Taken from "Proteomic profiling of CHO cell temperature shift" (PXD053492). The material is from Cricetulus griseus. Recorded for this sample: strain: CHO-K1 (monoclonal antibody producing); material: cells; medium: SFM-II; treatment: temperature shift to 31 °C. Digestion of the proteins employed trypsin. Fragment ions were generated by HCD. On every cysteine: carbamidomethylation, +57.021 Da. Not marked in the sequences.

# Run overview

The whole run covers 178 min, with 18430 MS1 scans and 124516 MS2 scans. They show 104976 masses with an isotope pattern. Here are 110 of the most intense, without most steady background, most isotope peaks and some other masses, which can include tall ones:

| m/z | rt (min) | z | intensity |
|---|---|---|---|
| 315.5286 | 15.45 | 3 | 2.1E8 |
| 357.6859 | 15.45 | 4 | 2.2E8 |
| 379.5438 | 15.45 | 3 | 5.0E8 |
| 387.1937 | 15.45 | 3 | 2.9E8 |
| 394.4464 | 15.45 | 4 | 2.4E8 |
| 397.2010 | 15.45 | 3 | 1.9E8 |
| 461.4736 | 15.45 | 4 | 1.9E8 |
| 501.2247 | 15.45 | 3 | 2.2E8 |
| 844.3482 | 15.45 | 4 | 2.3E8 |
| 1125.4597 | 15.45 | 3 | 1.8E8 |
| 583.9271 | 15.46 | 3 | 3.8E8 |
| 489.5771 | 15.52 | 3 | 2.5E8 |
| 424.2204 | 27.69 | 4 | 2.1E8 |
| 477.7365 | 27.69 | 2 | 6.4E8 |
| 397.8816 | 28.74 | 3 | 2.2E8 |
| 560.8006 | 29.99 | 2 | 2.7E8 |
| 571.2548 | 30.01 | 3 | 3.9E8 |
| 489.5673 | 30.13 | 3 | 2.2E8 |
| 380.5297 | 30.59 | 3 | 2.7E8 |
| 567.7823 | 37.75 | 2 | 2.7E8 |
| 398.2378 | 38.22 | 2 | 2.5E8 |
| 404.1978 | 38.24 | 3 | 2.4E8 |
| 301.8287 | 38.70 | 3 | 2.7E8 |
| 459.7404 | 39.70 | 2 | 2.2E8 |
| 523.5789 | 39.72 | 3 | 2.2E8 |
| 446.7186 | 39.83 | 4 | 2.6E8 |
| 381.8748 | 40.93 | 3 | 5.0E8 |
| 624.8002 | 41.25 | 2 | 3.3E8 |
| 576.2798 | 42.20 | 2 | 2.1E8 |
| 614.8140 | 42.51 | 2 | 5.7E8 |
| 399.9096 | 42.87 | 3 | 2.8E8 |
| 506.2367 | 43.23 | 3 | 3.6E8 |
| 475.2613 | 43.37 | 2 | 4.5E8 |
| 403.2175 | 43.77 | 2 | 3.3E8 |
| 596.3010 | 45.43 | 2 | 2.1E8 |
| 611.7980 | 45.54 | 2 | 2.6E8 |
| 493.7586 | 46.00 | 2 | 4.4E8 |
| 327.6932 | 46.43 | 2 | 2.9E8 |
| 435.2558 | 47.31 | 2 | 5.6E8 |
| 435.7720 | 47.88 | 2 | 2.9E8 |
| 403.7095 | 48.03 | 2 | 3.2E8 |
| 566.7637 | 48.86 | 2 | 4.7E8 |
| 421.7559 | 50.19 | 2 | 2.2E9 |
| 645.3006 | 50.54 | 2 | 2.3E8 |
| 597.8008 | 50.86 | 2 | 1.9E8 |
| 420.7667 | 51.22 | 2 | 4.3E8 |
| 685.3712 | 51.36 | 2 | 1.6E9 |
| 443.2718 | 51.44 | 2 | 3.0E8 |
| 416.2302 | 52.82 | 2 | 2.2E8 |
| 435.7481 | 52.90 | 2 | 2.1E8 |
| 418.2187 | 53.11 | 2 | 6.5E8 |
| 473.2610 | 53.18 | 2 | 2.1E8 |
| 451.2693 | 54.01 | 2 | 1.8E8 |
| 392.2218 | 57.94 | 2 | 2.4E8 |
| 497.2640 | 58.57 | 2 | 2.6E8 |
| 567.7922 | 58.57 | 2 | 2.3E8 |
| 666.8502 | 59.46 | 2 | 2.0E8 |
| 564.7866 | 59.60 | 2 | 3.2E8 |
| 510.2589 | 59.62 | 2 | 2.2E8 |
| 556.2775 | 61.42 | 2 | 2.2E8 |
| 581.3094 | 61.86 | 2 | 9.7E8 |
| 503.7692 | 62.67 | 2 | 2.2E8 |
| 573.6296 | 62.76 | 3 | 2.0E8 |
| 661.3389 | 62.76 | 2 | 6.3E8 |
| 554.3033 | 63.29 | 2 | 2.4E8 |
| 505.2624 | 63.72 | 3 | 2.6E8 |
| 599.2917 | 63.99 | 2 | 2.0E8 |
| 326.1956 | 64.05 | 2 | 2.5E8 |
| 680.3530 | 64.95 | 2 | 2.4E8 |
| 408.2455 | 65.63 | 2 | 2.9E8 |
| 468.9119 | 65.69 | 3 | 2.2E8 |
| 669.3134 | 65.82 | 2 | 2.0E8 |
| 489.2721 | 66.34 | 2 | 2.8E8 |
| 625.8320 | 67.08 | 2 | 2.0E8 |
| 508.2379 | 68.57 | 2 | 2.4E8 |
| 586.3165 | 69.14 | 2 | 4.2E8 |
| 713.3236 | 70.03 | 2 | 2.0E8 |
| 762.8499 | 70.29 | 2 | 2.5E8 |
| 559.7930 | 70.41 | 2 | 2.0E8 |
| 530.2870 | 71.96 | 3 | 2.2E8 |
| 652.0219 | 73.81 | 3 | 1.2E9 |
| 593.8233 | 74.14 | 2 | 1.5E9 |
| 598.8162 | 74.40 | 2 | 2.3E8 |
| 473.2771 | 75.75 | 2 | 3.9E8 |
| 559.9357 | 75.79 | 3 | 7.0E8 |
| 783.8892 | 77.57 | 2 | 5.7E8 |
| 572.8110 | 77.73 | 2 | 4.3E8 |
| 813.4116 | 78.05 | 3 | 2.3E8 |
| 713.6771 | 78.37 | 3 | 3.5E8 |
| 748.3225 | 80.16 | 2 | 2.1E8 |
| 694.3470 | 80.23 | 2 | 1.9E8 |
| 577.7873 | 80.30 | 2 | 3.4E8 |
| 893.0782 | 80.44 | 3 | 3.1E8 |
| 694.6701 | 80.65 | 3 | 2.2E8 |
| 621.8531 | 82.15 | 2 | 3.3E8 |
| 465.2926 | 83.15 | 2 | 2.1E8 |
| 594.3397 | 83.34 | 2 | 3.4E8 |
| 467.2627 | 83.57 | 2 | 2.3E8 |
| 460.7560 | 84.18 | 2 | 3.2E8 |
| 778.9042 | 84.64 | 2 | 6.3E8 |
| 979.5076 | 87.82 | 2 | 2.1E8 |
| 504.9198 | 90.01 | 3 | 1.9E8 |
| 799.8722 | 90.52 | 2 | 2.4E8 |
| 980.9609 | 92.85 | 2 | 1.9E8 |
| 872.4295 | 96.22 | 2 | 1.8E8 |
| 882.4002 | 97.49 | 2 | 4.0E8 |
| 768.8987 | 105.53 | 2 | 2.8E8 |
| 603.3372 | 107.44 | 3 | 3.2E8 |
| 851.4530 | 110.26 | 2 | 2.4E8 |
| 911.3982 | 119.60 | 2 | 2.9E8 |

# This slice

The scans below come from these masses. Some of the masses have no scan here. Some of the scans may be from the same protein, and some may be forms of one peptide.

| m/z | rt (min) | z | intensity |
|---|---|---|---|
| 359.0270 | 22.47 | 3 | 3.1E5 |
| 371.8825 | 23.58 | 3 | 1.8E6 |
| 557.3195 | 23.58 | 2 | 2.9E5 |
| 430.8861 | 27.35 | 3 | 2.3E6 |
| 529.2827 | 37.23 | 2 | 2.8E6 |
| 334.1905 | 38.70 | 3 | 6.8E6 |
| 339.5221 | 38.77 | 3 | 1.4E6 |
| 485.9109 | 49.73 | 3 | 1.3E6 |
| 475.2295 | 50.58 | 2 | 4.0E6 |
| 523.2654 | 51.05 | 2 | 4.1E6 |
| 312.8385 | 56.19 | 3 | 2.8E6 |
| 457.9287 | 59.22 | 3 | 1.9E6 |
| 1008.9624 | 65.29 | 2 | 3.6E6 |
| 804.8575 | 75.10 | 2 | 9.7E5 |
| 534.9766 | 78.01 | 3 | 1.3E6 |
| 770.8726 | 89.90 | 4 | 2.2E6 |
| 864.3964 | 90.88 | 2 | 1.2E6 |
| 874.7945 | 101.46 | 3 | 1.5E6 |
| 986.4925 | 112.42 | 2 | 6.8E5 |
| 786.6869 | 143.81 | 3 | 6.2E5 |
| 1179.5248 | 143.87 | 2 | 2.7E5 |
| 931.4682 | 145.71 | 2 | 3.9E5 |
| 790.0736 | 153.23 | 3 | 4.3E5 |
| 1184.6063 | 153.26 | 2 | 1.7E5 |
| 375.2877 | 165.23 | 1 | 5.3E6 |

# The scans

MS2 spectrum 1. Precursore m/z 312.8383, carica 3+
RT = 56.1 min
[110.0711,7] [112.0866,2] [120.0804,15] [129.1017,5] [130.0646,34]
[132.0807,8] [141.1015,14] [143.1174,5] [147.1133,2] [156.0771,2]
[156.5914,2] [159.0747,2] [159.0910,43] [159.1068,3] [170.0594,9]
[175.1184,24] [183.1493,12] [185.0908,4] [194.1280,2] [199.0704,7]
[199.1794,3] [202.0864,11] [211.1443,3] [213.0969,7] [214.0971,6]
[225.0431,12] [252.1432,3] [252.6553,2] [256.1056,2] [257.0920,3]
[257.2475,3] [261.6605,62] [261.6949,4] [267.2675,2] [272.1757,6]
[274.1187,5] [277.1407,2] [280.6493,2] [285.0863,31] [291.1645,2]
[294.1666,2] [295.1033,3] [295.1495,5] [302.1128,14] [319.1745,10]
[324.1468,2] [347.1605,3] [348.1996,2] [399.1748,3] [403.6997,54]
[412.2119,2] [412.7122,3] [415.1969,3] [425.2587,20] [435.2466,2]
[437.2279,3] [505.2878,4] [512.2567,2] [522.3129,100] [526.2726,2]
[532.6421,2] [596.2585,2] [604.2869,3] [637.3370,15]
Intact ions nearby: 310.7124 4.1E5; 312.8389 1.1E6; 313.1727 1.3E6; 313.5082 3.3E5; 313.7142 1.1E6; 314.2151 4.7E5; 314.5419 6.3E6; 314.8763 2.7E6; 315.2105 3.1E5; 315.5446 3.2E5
Putative peptide: IWDPIHR
Est. probability: 99%
Matched peaks: imm(H) at 110.0711; imm(R-NH3) at 112.0866; y2 2+ at 156.5914; imm(W) at 159.0910; y1 at 175.1184; internal-PI-CO at 183.1493; internal-PI at 211.1443; y4 2+ at 261.6605; a2 at 272.1757; internal-WD-CO at 274.1187; y2-H2O at 294.1666; y2-NH3 at 295.1495; internal-WD at 302.1128; y5 2+ at 319.1745; internal-PIH at 348.1996; y6-NH3 2+ at 403.6997; y6 2+ at 412.2119; b3 at 415.1969; y3 at 425.2587; y4-NH3 at 505.2878; b4 at 512.2567; y4 at 522.3129; y5 at 637.3370

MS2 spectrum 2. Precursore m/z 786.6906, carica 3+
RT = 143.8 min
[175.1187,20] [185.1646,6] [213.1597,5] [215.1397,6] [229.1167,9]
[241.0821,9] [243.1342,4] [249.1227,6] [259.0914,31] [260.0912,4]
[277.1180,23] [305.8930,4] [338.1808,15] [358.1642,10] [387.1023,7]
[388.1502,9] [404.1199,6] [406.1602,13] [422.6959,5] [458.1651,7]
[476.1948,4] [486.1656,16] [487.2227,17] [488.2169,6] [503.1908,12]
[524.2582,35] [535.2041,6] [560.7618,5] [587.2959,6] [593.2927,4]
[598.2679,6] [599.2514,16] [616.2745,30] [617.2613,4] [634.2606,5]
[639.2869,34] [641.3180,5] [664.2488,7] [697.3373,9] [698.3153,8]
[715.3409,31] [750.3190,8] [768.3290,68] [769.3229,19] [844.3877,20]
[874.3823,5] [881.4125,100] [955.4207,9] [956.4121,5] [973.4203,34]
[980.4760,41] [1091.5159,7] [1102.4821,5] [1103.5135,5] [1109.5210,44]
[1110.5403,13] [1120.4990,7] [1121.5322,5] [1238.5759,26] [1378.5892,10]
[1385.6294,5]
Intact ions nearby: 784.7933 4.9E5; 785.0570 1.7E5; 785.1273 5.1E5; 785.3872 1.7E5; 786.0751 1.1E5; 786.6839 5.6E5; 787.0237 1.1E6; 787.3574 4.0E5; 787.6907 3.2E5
Putative peptide: QCDVLVEEFEEVIEDWYR
Est. probability: 99%
Matched peaks: y1 at 175.1187; internal-VL-CO at 185.1646; internal-VL at 213.1597; internal-IE-CO at 215.1397; internal-VE at 229.1167; internal-EE-H2O at 241.0821; internal-IE at 243.1342; internal-EF-CO at 249.1227; internal-EE at 259.0914; internal-EF at 277.1180; y2 at 338.1808; b3-NH3 at 387.1023; internal-EEF-H2O at 388.1502; b3 at 404.1199; internal-EEF at 406.1602; b4-NH3 at 486.1656; internal-CDVL at 488.2169; b4 at 503.1908; y3 at 524.2582; internal-EEFE at 535.2041; b5-H2O at 598.2679; b5-NH3 at 599.2514; b5 at 616.2745; y4 at 639.2869; b6-H2O at 697.3373; b6-NH3 at 698.3153; b6 at 715.3409; y5-H2O at 750.3190; y5 at 768.3290; b7 at 844.3877; y6 at 881.4125; b8-H2O at 955.4207; b8-NH3 at 956.4121; b8 at 973.4203; y7 at 980.4760; y8-H2O at 1091.5159; b9-H2O at 1102.4821; y8 at 1109.5210; b9 at 1120.4990; y9 at 1238.5759; b11 at 1378.5892; y10 at 1385.6294

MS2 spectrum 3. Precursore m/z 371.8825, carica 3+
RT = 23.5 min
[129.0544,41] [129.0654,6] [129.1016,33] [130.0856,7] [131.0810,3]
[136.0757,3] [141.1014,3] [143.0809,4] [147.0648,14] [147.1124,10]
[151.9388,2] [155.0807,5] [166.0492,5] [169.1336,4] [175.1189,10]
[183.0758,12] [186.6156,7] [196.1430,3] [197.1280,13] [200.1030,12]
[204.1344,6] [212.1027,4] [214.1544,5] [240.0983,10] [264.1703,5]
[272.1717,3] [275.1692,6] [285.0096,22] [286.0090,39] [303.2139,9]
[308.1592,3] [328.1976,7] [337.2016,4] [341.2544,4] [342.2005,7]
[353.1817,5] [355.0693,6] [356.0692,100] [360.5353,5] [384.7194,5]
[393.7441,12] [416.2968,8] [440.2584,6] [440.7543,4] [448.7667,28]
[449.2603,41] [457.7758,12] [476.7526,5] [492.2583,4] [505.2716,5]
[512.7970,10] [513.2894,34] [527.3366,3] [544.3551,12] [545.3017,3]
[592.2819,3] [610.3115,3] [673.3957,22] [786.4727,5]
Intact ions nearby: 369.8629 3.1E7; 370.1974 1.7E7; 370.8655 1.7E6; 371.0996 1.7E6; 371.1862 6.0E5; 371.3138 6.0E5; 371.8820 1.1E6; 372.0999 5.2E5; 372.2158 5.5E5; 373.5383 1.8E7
Putative peptide: AQQLEQIRK
Est. probability: 99%
Matched peaks: y1-H2O at 129.1016; y1-NH3 at 130.0856; y1 at 147.1124; b2-NH3 at 183.0758; b2 at 200.1030; y4-NH3 2+ at 264.1703; y2 at 303.2139; y5-H2O 2+ at 328.1976; y5 2+ at 337.2016; y6 2+ at 393.7441; y3 at 416.2968; y7-H2O 2+ at 448.7667; y7-NH3 2+ at 449.2603; y7 2+ at 457.7758; y8-H2O 2+ at 512.7970; y8-NH3 2+ at 513.2894; y4-NH3 at 527.3366; y4 at 544.3551; y5 at 673.3957; y6 at 786.4727

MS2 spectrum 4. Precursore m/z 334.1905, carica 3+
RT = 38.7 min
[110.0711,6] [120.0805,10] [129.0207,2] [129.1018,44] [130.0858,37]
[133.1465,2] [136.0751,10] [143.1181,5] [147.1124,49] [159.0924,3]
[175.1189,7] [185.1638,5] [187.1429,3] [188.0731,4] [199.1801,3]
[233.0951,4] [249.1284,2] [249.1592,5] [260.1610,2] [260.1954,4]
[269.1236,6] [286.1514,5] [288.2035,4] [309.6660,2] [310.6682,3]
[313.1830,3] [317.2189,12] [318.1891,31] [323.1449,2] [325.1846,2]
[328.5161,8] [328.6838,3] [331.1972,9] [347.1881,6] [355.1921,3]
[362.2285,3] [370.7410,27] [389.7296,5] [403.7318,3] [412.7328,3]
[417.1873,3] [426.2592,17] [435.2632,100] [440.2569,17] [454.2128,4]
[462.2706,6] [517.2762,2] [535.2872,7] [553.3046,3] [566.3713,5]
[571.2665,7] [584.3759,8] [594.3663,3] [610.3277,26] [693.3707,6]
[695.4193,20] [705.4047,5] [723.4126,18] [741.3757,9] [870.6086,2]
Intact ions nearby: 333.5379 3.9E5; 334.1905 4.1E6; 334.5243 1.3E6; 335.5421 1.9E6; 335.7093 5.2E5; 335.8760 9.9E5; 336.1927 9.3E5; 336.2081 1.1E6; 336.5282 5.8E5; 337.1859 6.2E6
Putative peptide: MERPGLGIK
Est. probability: 99%
Matched peaks: y1-H2O at 129.1018; y1-NH3 at 130.0858; y1 at 147.1124; a2 at 233.0951; y2 at 260.1954; internal-ER at 286.1514; y3 at 317.2189; internal-PGLG at 325.1846; prec-NH3 3+ at 328.5161; y7-NH3 2+ at 362.2285; y7 2+ at 370.7410; b3 at 417.1873; y8-H2O 2+ at 426.2592; y8 2+ at 435.2632; b5 at 571.2665; y6 at 584.3759; b7 at 741.3757

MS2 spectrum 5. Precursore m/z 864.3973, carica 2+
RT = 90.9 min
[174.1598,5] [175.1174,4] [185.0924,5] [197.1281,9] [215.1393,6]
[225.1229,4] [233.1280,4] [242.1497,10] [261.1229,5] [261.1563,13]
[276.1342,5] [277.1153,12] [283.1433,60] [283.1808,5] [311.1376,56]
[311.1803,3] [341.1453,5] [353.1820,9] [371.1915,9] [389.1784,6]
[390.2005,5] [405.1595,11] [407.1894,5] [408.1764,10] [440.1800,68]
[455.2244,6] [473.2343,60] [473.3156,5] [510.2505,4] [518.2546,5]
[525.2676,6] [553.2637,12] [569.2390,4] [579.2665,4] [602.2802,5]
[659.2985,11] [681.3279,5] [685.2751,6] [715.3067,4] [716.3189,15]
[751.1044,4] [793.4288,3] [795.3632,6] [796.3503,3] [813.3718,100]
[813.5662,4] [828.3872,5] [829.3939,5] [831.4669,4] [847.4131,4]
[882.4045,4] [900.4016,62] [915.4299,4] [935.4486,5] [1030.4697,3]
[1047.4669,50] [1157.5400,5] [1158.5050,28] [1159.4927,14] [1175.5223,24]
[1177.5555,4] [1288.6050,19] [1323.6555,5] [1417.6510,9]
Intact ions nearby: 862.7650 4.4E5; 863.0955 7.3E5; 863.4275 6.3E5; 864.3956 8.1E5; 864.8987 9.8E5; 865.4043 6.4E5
Putative peptide: YFEIQFSPGGEPDGGK
Est. probability: 99%
Matched peaks: internal-SP at 185.0924; internal-IQ at 242.1497; y3 at 261.1563; internal-QF at 276.1342; internal-FE at 277.1153; a2 at 283.1433; b2 at 311.1376; internal-PGGE at 341.1453; internal-EIQ-H2O at 353.1820; internal-EIQ at 371.1915; internal-FSPG at 389.1784; internal-FEI at 390.2005; y9 2+ at 407.1894; b3 at 440.1800; y5-H2O at 455.2244; y5 at 473.2343; a4 at 525.2676; b4 at 553.2637; y12-H2O 2+ at 579.2665; y6 at 602.2802; y7 at 659.2985; b5 at 681.3279; y8 at 716.3189; y9-H2O at 795.3632; y9-NH3 at 796.3503; y9 at 813.3718; b6 at 828.3872; b6 iso1 at 829.3939; y10-H2O at 882.4045; y10 at 900.4016; b7 at 915.4299; y11 at 1047.4669; y12-NH3 at 1158.5050; y12 at 1175.5223; y13 at 1288.6050; y14 at 1417.6510

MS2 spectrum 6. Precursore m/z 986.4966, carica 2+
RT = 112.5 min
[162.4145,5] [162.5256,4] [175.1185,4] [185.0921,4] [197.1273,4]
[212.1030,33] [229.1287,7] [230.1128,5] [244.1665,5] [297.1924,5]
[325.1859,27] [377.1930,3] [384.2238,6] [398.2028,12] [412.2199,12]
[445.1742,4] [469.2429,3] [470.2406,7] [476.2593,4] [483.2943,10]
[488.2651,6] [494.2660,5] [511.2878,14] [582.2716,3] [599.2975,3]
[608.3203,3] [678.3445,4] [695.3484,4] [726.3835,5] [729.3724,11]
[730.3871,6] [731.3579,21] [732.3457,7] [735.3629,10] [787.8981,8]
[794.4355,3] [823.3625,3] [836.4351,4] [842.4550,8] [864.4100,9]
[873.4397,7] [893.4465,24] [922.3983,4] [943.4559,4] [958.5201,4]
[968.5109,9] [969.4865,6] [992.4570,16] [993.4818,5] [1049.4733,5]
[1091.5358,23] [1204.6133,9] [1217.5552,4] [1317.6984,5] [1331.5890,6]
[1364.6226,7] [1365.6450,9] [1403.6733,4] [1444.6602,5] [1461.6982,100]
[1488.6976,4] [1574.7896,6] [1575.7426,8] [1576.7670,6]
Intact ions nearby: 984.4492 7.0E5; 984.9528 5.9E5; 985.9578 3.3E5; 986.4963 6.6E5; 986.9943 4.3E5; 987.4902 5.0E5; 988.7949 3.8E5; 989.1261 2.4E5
Putative peptide: VSPNLPCIVQEGAMVMAR
Est. probability: 90%
Matched peaks: y1 at 175.1185; internal-SP at 185.0921; internal-PN at 212.1030; y2-NH3 at 229.1287; internal-PNL at 325.1859; y3 at 377.1930; b4 at 398.2028; internal-SPNL at 412.2199; internal-PCIV at 470.2406; y4 at 476.2593; a5 at 483.2943; b5-NH3 at 494.2660; b5 at 511.2878; internal-PNLPC at 582.2716; y6 at 678.3445; internal-PNLPCI at 695.3484; y13 2+ at 731.3579; y7 at 735.3629; y14 2+ at 787.8981; y8 at 864.4100; y16 2+ at 893.4465; y9 at 992.4570; y10 at 1091.5358; y11 at 1204.6133; y12 at 1364.6226; y13-NH3 at 1444.6602; y13 at 1461.6982; y14 at 1574.7896

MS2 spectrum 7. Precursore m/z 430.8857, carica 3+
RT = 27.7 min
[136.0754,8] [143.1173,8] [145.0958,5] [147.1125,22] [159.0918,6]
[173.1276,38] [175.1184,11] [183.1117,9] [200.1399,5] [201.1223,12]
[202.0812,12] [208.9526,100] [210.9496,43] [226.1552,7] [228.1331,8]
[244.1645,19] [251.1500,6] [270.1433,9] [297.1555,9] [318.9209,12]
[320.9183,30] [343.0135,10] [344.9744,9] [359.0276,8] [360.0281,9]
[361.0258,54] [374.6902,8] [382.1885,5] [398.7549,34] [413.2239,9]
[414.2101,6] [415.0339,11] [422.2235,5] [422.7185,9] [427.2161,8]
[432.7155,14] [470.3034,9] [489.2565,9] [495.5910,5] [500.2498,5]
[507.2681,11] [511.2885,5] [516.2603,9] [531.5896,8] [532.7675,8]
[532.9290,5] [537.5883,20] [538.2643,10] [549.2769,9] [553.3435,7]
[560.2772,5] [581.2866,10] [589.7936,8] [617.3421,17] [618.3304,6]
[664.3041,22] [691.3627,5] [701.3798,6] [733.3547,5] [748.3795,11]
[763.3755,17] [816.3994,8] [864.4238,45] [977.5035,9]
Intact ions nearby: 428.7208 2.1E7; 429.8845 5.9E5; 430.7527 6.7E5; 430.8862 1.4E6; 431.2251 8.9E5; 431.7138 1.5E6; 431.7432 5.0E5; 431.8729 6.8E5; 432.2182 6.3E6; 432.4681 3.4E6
Putative peptide: DPTLYANNVQR
Est. probability: 85%
Matched peaks: imm(Y) at 136.0754; y1 at 175.1184; b4 at 427.2161; y7 2+ at 432.7155; y8 2+ at 489.2565; y7 at 864.4238; y8 at 977.5035

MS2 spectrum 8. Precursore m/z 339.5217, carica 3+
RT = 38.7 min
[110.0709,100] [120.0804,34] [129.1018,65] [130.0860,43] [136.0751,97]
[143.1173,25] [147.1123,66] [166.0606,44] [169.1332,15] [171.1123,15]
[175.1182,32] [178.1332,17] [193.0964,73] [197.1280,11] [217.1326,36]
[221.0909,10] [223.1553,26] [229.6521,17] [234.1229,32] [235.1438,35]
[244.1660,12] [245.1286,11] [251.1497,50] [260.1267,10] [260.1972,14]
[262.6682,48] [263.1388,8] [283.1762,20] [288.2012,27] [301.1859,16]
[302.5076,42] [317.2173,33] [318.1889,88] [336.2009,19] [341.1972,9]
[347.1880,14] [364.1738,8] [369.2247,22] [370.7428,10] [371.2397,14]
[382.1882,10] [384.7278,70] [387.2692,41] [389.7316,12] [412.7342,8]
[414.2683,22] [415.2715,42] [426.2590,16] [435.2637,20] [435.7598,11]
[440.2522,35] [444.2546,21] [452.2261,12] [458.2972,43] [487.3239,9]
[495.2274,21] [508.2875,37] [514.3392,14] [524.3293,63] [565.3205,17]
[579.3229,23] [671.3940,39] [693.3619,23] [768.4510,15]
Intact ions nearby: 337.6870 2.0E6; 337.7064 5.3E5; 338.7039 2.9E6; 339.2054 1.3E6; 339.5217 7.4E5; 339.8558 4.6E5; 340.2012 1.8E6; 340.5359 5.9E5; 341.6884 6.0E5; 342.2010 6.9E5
Against scan 4, this peptide measures about 15.99 Da heavier. Recurring here: that scan's y1, y2, y3, y7 2+ and y8 2+.
Putative peptide: M[Oxidation]ERPGLGIK
Est. probability: 90%
Matched peaks: y1-H2O at 129.1018; y1-NH3 at 130.0860; y1 at 147.1123; y5 2+ at 244.1660; y2 at 260.1972; y3 at 317.2173; prec-CH4SO 3+ at 318.1889; y7 2+ at 370.7428; y8-H2O 2+ at 426.2590; y8 2+ at 435.2637; y5 at 487.3239
Apparently also in the isolation window: LHPFHVIR (3+, m/z 340.20): y1 at 175.1182; b2 at 251.1497; y2 at 288.2012; y3 at 387.2692; y4 at 524.3293; y5 at 671.3940; y6 at 768.4510

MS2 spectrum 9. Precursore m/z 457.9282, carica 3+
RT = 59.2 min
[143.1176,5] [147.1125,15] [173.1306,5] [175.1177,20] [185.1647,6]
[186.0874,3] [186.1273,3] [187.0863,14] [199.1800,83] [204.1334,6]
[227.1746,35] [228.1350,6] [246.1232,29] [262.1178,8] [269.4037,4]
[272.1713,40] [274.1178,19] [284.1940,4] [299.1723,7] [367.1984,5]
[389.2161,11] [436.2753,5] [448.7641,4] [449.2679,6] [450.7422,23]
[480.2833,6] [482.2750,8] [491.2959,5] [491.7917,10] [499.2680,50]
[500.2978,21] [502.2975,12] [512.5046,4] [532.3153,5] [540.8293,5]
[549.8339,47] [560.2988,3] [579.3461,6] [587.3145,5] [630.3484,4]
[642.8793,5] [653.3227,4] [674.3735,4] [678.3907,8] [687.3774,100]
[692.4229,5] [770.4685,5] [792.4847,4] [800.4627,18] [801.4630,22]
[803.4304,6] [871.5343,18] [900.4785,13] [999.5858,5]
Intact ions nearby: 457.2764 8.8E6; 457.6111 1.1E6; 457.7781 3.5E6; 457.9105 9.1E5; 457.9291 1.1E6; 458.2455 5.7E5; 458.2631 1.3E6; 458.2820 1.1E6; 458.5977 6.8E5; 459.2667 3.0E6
Putative peptide: SWVQTLRPVSAK
Est. probability: 90%
Matched peaks: y1 at 147.1125; a2 at 246.1232; b2 at 274.1178; y8 2+ at 436.2753; y9-H2O 2+ at 491.2959; y9-NH3 2+ at 491.7917; y9 2+ at 500.2978; y10-H2O 2+ at 540.8293; y10 2+ at 549.8339; y11 2+ at 642.8793; y8 at 871.5343; y9 at 999.5858

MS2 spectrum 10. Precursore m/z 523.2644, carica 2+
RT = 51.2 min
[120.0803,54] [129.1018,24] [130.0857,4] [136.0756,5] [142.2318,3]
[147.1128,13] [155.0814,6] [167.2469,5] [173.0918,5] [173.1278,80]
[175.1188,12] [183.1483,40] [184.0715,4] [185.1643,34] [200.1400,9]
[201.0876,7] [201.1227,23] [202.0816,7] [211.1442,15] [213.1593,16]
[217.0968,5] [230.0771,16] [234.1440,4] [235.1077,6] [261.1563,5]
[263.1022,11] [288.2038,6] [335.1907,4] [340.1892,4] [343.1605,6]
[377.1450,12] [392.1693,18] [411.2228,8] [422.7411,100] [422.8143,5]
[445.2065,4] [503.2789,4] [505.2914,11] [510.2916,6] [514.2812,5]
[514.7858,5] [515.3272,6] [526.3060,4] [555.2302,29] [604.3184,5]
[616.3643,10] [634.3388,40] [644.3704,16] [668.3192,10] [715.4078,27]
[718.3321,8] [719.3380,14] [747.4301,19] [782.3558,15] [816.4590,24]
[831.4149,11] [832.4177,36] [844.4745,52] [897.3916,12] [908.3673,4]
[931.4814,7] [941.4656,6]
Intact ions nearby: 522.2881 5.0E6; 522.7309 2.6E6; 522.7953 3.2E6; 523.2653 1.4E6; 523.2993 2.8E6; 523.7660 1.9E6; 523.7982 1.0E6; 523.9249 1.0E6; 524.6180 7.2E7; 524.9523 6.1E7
Putative peptide: NDTAENLLR
Est. probability: 90%
Matched peaks: y1 at 175.1188; a2 at 202.0816; b2 at 230.0771; y2 at 288.2038; y4 at 515.3272; y5 at 644.3704; y6 at 715.4078; y7 at 816.4590; y8 at 931.4814

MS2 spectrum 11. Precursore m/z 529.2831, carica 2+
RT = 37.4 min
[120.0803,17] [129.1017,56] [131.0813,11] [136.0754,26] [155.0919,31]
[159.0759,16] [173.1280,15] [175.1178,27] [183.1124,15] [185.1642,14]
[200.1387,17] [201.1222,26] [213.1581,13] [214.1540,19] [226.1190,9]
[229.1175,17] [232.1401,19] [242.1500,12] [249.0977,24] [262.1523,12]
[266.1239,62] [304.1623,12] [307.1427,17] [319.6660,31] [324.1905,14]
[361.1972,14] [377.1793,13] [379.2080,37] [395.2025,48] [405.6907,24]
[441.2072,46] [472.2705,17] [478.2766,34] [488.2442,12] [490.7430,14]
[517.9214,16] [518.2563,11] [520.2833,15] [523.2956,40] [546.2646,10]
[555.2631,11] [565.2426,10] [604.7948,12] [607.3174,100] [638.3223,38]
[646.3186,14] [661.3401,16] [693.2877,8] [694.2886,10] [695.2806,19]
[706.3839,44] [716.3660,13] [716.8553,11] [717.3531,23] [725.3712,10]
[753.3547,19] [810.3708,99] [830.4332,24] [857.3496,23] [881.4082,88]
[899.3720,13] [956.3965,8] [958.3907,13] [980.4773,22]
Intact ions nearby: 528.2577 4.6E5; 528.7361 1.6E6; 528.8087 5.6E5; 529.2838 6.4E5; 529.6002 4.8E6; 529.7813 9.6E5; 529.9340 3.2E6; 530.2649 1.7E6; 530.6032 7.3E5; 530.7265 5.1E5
Putative peptide: QVLASAPTDR
Est. probability: 90%
Matched peaks: y1 at 175.1178; a2 at 200.1387; b3-NH3 at 324.1905; y4 at 488.2442; prec-H2O 2+ at 520.2833; y6 at 646.3186; y7 at 717.3531; y8 at 830.4332

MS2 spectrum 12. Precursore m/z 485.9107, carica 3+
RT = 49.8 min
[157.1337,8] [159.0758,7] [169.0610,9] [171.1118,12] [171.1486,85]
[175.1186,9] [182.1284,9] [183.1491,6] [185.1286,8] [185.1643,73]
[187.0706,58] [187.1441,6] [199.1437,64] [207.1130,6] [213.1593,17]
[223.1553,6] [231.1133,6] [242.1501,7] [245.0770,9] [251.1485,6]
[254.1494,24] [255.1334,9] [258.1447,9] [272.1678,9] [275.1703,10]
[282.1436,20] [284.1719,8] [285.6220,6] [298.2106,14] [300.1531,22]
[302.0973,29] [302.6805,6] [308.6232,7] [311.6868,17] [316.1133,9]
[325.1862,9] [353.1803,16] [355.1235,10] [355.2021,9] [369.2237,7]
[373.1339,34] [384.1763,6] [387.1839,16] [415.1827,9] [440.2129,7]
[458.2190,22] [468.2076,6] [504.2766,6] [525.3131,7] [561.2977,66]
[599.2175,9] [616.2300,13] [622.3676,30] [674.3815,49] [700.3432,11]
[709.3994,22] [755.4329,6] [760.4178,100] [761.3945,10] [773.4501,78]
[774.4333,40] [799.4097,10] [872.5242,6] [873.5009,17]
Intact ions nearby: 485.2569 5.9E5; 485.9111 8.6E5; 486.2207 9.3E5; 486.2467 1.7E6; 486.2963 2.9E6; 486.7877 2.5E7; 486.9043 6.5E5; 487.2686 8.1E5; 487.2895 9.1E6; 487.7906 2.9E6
Putative peptide: QGEM[Oxidation]ATISPLQHK
Est. probability: 90%
Matched peaks: b2-NH3 at 169.0610; y2 at 284.1719; y5 2+ at 311.6868; y6 2+ at 355.2021; y4 at 525.3131; y5 at 622.3676; y6 at 709.3994

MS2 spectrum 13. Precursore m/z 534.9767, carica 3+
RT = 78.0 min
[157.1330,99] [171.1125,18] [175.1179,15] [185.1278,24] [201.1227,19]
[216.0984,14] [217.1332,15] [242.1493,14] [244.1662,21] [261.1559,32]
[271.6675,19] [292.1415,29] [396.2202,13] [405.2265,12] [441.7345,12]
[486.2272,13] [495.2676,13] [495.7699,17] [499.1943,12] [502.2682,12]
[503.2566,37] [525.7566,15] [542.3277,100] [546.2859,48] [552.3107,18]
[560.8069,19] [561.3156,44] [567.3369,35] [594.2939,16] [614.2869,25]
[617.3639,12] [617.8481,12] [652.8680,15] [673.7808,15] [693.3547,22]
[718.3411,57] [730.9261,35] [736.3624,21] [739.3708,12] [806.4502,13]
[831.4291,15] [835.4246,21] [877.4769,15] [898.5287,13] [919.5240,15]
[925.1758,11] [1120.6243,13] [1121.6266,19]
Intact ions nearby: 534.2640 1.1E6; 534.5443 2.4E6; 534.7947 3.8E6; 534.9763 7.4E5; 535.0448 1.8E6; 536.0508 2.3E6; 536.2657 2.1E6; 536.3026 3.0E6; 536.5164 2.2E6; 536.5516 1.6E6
Putative peptide: unassigned

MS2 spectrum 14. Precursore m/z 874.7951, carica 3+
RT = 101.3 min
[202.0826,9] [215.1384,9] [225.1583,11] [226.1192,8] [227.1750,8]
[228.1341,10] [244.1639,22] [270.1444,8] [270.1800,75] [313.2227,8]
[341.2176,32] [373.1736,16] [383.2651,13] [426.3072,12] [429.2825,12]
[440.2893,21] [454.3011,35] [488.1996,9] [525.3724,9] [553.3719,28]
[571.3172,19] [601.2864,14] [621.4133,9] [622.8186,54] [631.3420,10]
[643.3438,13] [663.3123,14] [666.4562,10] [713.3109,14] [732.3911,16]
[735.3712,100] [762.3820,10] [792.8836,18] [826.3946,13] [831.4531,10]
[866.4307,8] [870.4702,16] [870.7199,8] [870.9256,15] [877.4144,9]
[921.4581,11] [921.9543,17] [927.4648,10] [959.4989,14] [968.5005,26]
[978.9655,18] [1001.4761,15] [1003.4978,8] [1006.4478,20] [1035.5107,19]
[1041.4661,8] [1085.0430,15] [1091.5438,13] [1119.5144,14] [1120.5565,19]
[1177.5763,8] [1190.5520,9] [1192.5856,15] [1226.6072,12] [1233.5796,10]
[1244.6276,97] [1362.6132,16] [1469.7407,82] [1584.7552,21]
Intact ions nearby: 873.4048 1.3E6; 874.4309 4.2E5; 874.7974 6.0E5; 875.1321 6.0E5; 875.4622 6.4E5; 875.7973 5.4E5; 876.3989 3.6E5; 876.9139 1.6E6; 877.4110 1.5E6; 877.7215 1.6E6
Putative peptide: GVLIAVLDTGVDPGAPGMQVTSDGKPK
Est. probability: 99%
Matched peaks: internal-PGA at 226.1192; internal-LI at 227.1750; internal-QV at 228.1341; y2 at 244.1639; b3 at 270.1800; internal-DTGV at 373.1736; b4 at 383.2651; a5 at 426.3072; y4 at 429.2825; b5 at 454.3011; a6 at 525.3724; b6 at 553.3719; y12 2+ at 622.8186; y6 at 631.3420; b7 at 666.4562; y7 at 732.3911; y15 2+ at 735.3712; y16 2+ at 792.8836; y8 at 831.4531; y18 2+ at 870.9256; y19 2+ at 921.4581; y19 2+ iso1 at 921.9543; y9 at 959.4989; y20 2+ at 978.9655; y21 2+ at 1035.5107; y22 2+ at 1085.0430; y23 2+ at 1120.5565; y12-H2O at 1226.6072; y12 at 1244.6276; y15 at 1469.7407; y16 at 1584.7552

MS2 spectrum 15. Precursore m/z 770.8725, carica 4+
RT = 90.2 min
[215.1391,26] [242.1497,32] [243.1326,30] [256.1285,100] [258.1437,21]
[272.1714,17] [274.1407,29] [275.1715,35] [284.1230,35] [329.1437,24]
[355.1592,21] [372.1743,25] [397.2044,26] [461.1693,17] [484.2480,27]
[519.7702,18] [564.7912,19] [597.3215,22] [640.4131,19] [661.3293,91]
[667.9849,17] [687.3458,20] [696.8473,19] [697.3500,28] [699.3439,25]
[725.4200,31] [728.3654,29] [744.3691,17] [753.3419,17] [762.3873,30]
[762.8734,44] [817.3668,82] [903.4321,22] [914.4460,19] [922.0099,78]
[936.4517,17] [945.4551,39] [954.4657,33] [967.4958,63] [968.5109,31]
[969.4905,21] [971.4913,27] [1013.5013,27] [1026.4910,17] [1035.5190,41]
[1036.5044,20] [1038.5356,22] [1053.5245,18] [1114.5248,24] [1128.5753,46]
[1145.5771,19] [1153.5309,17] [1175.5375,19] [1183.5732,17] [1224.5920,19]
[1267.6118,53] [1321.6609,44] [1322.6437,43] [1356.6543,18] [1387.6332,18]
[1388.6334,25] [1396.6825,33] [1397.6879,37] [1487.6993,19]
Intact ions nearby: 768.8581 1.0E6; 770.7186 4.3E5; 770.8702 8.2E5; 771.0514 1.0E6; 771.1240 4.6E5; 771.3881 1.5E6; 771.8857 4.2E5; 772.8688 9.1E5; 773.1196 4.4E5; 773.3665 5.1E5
Putative peptide: SSVVDDMVQSNHILYAPGEAPDHCVVIK
Est. probability: 90%
Matched peaks: b3-H2O at 256.1285; b3 at 274.1407; internal-PGE at 284.1230; internal-APGE at 355.1592; internal-VDDM at 461.1693; y8 2+ at 484.2480; y9 2+ at 519.7702; y12 2+ at 661.3293; y13 2+ at 696.8473; y13 2+ iso1 at 697.3500; y24 3+ at 903.4321; y25 3+ at 936.4517; y8 at 967.4958; y26 3+ at 969.4905; y9 at 1038.5356; y11 at 1224.5920; y12 at 1321.6609

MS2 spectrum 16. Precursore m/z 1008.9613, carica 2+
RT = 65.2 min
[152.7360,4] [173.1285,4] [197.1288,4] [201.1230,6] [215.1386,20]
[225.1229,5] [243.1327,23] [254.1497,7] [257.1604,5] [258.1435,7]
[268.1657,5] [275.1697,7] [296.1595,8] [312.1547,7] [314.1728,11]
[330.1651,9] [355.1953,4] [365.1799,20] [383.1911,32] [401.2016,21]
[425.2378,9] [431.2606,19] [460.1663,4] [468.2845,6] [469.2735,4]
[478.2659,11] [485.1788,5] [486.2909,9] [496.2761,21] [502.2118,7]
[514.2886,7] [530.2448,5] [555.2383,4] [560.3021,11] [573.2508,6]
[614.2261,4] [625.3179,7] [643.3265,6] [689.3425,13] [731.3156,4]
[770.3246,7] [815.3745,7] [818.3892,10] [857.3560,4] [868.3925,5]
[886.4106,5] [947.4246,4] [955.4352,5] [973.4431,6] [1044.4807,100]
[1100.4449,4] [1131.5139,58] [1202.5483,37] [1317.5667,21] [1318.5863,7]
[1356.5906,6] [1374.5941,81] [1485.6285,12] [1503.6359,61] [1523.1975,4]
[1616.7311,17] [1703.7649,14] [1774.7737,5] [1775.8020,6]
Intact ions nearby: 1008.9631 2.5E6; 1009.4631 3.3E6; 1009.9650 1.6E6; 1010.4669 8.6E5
Putative peptide: ELASLEGDASPEEEEGVQK
Est. probability: 99%
Matched peaks: internal-SL-CO at 173.1285; internal-SL at 201.1230; a2 at 215.1386; b2-H2O at 225.1229; b2 at 243.1327; y2-H2O at 257.1604; y2-NH3 at 258.1435; y2 at 275.1697; b3-H2O at 296.1595; internal-SLE-H2O at 312.1547; b3 at 314.1728; internal-SLE at 330.1651; b4-H2O at 383.1911; b4 at 401.2016; y4 at 431.2606; a5 at 486.2909; b5-H2O at 496.2761; b5 at 514.2886; y5 at 560.3021; internal-PEEEE at 614.2261; b6-H2O at 625.3179; b6 at 643.3265; y6 at 689.3425; b8 at 815.3745; y7 at 818.3892; b9-H2O at 868.3925; b9 at 886.4106; y8 at 947.4246; b10-H2O at 955.4352; b10 at 973.4431; y9 at 1044.4807; y10 at 1131.5139; y11 at 1202.5483; y12 at 1317.5667; y13-H2O at 1356.5906; y13 at 1374.5941; y14-H2O at 1485.6285; y14 at 1503.6359; y15 at 1616.7311; y16 at 1703.7649; y17 at 1774.7737

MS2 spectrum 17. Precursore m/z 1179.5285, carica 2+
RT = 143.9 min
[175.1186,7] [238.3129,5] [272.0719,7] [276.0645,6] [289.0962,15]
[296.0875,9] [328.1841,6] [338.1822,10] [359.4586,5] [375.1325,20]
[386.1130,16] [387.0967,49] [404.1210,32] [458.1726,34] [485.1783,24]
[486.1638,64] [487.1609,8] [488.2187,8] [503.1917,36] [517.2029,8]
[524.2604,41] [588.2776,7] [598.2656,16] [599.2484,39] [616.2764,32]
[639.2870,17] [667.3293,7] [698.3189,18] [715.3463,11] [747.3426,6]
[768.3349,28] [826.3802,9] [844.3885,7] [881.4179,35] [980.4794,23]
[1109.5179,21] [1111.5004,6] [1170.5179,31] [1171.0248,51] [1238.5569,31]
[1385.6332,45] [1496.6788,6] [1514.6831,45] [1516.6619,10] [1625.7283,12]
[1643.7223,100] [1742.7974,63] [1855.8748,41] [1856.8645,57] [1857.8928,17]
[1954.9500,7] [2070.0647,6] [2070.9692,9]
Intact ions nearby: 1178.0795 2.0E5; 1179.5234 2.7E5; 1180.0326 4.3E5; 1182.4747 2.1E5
The same neutral mass as scan 2, at another charge and at about the same time. The peaks in common include that scan's y3, y4, y5, y6, y7, y8, y9 and y10.
Putative peptide: QCDVLVEEFEEVIEDWYR
Est. probability: 99%
Matched peaks: y1 at 175.1186; b2-NH3 at 272.0719; internal-CD at 276.0645; b2 at 289.0962; internal-DVL at 328.1841; y2 at 338.1822; internal-CDV at 375.1325; b3-H2O at 386.1130; b3-NH3 at 387.0967; b3 at 404.1210; b4-H2O at 485.1783; b4-NH3 at 486.1638; internal-CDVL at 488.2187; b4 at 503.1917; y3 at 524.2604; a5 at 588.2776; b5-H2O at 598.2656; b5-NH3 at 599.2484; b5 at 616.2764; y4 at 639.2870; b6-NH3 at 698.3189; b6 at 715.3463; y5 at 768.3349; b7-H2O at 826.3802; b7 at 844.3885; y6 at 881.4179; y7 at 980.4794; y8 at 1109.5179; prec-H2O 2+ at 1170.5179; prec-NH3 2+ at 1171.0248; y9 at 1238.5569; y10 at 1385.6332; y11-H2O at 1496.6788; y11 at 1514.6831; y12-H2O at 1625.7283; y12 at 1643.7223; y13 at 1742.7974; y14 at 1855.8748; y14 iso1 at 1856.8645; y15 at 1954.9500

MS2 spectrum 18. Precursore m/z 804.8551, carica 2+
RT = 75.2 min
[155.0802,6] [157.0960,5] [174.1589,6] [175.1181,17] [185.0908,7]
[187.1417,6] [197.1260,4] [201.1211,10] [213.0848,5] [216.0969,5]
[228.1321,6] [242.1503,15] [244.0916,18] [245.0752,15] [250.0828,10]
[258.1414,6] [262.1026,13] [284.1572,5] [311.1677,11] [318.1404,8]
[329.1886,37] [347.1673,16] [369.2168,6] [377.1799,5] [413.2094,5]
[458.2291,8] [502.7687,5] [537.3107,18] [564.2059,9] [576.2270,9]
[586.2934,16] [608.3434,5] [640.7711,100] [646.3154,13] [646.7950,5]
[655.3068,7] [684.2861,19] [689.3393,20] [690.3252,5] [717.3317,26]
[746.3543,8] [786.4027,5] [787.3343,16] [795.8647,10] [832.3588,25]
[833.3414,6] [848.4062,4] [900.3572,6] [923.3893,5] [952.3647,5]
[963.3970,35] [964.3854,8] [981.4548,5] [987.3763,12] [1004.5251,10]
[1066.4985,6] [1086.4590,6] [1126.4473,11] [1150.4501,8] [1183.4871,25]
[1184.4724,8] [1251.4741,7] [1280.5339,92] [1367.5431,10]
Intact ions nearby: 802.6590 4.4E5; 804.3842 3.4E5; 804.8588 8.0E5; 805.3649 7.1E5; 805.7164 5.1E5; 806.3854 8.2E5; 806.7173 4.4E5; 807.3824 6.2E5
Putative peptide: AGLSPGYMDMGAEPGR
Est. probability: 99%
Matched peaks: internal-PG at 155.0802; internal-SP-CO at 157.0960; y1 at 175.1181; internal-SP at 185.0908; internal-LS at 201.1211; b3 at 242.1503; internal-GLS at 258.1414; b4-H2O at 311.1677; y3 at 329.1886; y4 at 458.2291; internal-PGYMD at 564.2059; y6 at 586.2934; y12 2+ at 640.7711; b7 at 646.3154; y13 2+ at 684.2861; y7 at 717.3317; prec-H2O 2+ at 795.8647; y8 at 832.3588; y9 at 963.3970; y10 at 1126.4473; y11 at 1183.4871; b13 at 1280.5339

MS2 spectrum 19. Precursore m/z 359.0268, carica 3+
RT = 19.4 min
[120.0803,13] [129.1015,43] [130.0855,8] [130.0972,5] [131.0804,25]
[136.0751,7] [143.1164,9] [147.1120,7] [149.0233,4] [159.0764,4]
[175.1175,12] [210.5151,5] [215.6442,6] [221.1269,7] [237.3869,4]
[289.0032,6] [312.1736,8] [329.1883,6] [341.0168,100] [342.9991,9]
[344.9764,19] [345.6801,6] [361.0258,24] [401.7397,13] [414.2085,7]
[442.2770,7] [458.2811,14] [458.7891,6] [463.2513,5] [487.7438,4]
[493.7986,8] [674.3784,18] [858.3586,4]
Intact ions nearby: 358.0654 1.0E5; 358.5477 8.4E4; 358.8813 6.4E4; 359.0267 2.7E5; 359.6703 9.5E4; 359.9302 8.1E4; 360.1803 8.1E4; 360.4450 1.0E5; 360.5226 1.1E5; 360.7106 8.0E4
Putative peptide: unassigned

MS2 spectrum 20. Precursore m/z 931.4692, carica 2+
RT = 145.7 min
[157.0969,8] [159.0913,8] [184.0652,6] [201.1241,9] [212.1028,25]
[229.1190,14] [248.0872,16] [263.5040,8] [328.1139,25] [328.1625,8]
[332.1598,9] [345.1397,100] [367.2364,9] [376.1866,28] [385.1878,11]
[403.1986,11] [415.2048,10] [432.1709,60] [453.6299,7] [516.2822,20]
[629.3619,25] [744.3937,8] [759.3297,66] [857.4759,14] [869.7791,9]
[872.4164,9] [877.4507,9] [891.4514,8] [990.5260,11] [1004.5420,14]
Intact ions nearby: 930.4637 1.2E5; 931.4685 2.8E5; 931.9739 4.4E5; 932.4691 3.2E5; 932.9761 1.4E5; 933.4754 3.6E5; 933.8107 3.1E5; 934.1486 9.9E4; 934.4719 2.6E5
Putative peptide: EVFVPFSALLPMVSPND
Est. probability: 99%
Matched peaks: a2 at 201.1241; internal-PN at 212.1028; b2 at 229.1190; y2 at 248.0872; y3-NH3 at 328.1139; internal-PFS at 332.1598; y3 at 345.1397; b3 at 376.1866; internal-PFSA at 403.1986; y4 at 432.1709; internal-PFSAL at 516.2822; internal-PFSALL at 629.3619; y7 at 759.3297; y8 at 872.4164; b8 at 877.4507; b9 at 990.5260

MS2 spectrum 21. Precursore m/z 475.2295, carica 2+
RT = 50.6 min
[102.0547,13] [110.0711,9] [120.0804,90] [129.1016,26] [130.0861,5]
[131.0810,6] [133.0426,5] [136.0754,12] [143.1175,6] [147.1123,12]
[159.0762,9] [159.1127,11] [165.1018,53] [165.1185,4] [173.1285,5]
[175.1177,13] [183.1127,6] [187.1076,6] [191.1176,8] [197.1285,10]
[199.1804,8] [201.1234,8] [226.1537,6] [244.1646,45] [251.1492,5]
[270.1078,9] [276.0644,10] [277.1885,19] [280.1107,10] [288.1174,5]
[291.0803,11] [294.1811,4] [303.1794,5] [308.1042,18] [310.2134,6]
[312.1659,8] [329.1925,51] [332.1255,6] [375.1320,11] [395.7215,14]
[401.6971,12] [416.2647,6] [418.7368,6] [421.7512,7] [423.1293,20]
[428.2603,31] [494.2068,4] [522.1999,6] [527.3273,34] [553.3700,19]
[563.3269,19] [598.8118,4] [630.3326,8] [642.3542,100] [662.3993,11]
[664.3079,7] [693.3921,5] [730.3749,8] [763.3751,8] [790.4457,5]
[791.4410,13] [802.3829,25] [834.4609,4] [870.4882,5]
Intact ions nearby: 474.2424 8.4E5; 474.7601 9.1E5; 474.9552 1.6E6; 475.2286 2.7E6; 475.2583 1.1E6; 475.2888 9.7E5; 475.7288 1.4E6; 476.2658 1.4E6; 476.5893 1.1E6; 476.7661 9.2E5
Putative peptide: FCDVVPGR
Est. probability: 99%
Matched peaks: imm(F) at 120.0804; imm(C(cam)) at 133.0426; y1 at 175.1177; internal-VP at 197.1285; internal-CD at 276.0644; a2 at 280.1107; b2 at 308.1042; y3-NH3 at 312.1659; y3 at 329.1925; internal-CDV at 375.1320; y7 2+ at 401.6971; b3 at 423.1293; y4 at 428.2603; a4 at 494.2068; b4 at 522.1999; y5 at 527.3273; y6 at 642.3542; y7 at 802.3829

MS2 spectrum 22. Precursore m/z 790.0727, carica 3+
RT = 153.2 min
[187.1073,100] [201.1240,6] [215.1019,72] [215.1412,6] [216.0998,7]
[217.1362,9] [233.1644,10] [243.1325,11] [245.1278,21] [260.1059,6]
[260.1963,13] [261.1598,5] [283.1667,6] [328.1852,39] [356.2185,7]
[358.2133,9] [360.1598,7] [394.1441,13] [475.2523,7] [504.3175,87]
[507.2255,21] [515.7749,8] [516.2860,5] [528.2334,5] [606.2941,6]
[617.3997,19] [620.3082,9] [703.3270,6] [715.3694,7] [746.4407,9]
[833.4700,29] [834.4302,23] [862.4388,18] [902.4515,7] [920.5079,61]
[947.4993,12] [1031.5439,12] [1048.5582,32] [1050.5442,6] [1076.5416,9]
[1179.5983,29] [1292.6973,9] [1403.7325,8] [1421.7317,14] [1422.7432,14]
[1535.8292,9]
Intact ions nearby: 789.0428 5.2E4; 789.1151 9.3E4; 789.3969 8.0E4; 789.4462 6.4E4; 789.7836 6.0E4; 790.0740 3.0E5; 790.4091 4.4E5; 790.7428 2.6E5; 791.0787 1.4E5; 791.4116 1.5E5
Putative peptide: DVLFMDLIELMQSSELPFIK
Est. probability: 99%
Matched peaks: a2 at 187.1073; b2 at 215.1019; internal-LF-CO at 233.1644; internal-IE at 243.1325; internal-PF at 245.1278; internal-MQ at 260.1059; y2 at 260.1963; internal-LF at 261.1598; b3 at 328.1852; internal-LIE at 356.2185; internal-LPF at 358.2133; internal-MDL at 360.1598; internal-FMD at 394.1441; b4 at 475.2523; y4 at 504.3175; internal-LFMD at 507.2255; y9-H2O 2+ at 515.7749; b5 at 606.2941; y5 at 617.3997; y6 at 746.4407; y7 at 833.4700; y8 at 920.5079; b8 at 947.4993; y9-NH3 at 1031.5439; y9 at 1048.5582; b9 at 1076.5416; y10 at 1179.5983; y11 at 1292.6973; y12-H2O at 1403.7325; y12 at 1421.7317; y12 iso1 at 1422.7432

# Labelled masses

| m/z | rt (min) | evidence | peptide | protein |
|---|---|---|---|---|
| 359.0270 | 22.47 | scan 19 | not assigned | - |
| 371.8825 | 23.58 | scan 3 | AQQLEQIRK | Isyna1 |
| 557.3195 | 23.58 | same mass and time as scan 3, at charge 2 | AQQLEQIRK | Isyna1 |
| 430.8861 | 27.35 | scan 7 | DPTLYANNVQR | Lpcat4 |
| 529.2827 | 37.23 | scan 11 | QVLASAPTDR | Pyrroline-5-carboxylate reductase 3 (A0A061IHT0) |
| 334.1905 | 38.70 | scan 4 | MERPGLGIK | Isyna1 |
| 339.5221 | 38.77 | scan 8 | M[Oxidation]ERPGLGIK | Isyna1 |
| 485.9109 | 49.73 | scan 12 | QGEM[Oxidation]ATISPLQHK | Isyna1 |
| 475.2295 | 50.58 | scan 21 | FCDVVPGR | Isyna1 |
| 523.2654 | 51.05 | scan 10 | NDTAENLLR | Isyna1 |
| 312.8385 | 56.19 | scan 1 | IWDPIHR | Tpp2 |
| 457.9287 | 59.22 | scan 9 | SWVQTLRPVSAK | Tpp2 |
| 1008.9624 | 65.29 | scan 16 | ELASLEGDASPEEEEGVQK | Cnpy3 |
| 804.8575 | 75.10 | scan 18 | AGLSPGYMDMGAEPGR | Lpcat4 |
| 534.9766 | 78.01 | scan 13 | not assigned | - |
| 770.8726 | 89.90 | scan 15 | SSVVDDMVQSNHILYAPGEAPDHCVVIK | Isyna1 |
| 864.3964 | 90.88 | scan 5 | YFEIQFSPGGEPDGGK | Myo1e |
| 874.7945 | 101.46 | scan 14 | GVLIAVLDTGVDPGAPGMQVTSDGKPK | Tpp2 |
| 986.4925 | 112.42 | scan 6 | VSPNLPCIVQEGAMVMAR | Pyrroline-5-carboxylate reductase 3 (A0A061IHT0) |
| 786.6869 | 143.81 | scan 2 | QCDVLVEEFEEVIEDWYR | Cnpy3 |
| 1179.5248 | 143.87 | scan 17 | QCDVLVEEFEEVIEDWYR | Cnpy3 |
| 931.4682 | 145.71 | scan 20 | EVFVPFSALLPMVSPND | Isyna1 |
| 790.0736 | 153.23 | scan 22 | DVLFMDLIELMQSSELPFIK | Myo1e |
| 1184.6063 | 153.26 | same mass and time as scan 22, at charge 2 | DVLFMDLIELMQSSELPFIK | Myo1e |
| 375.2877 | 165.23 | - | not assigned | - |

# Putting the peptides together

- Scans 1, 9 and 14: 3 peptides of Tripeptidyl-peptidase 2 (Tpp2, A0A8C2M662). These scans cover residues 37-63, 137-143 and 792-803 of its 1262 residues.
- Scans 2, 16 and 17: 2 peptides of Protein canopy homolog 3 (Cnpy3, A0A061IPQ3). These scans cover residues 164-181 and 244-262 of its 274 residues.
- Scans 3, 4, 8, 10, 12, 15, 20 and 21: 7 peptides of Inositol-3-phosphate synthase 1 (Isyna1, A0A061IMX3). These scans cover residues 118-134, 201-209, 234-250, 357-384 and 508-529 of its 558 residues.
- Scans 5 and 22: 2 peptides of Unconventional myosin-Ie isoform X2 (Myo1e, A0A9J7GXG6). These scans cover residues 181-196 and 532-551 of its 1115 residues.
- Scans 6 and 11: 2 peptides of Pyrroline-5-carboxylate reductase 3 (H671_2g6372, A0A061IHT0). These scans cover residues 58-67 and 144-161 of its 295 residues.
- Scans 7 and 18: 2 peptides of Lysophosphatidylcholine acyltransferase 4 (Lpcat4, A0A3L7HFB2). These scans cover residues 281-291 and 336-351 of its 524 residues.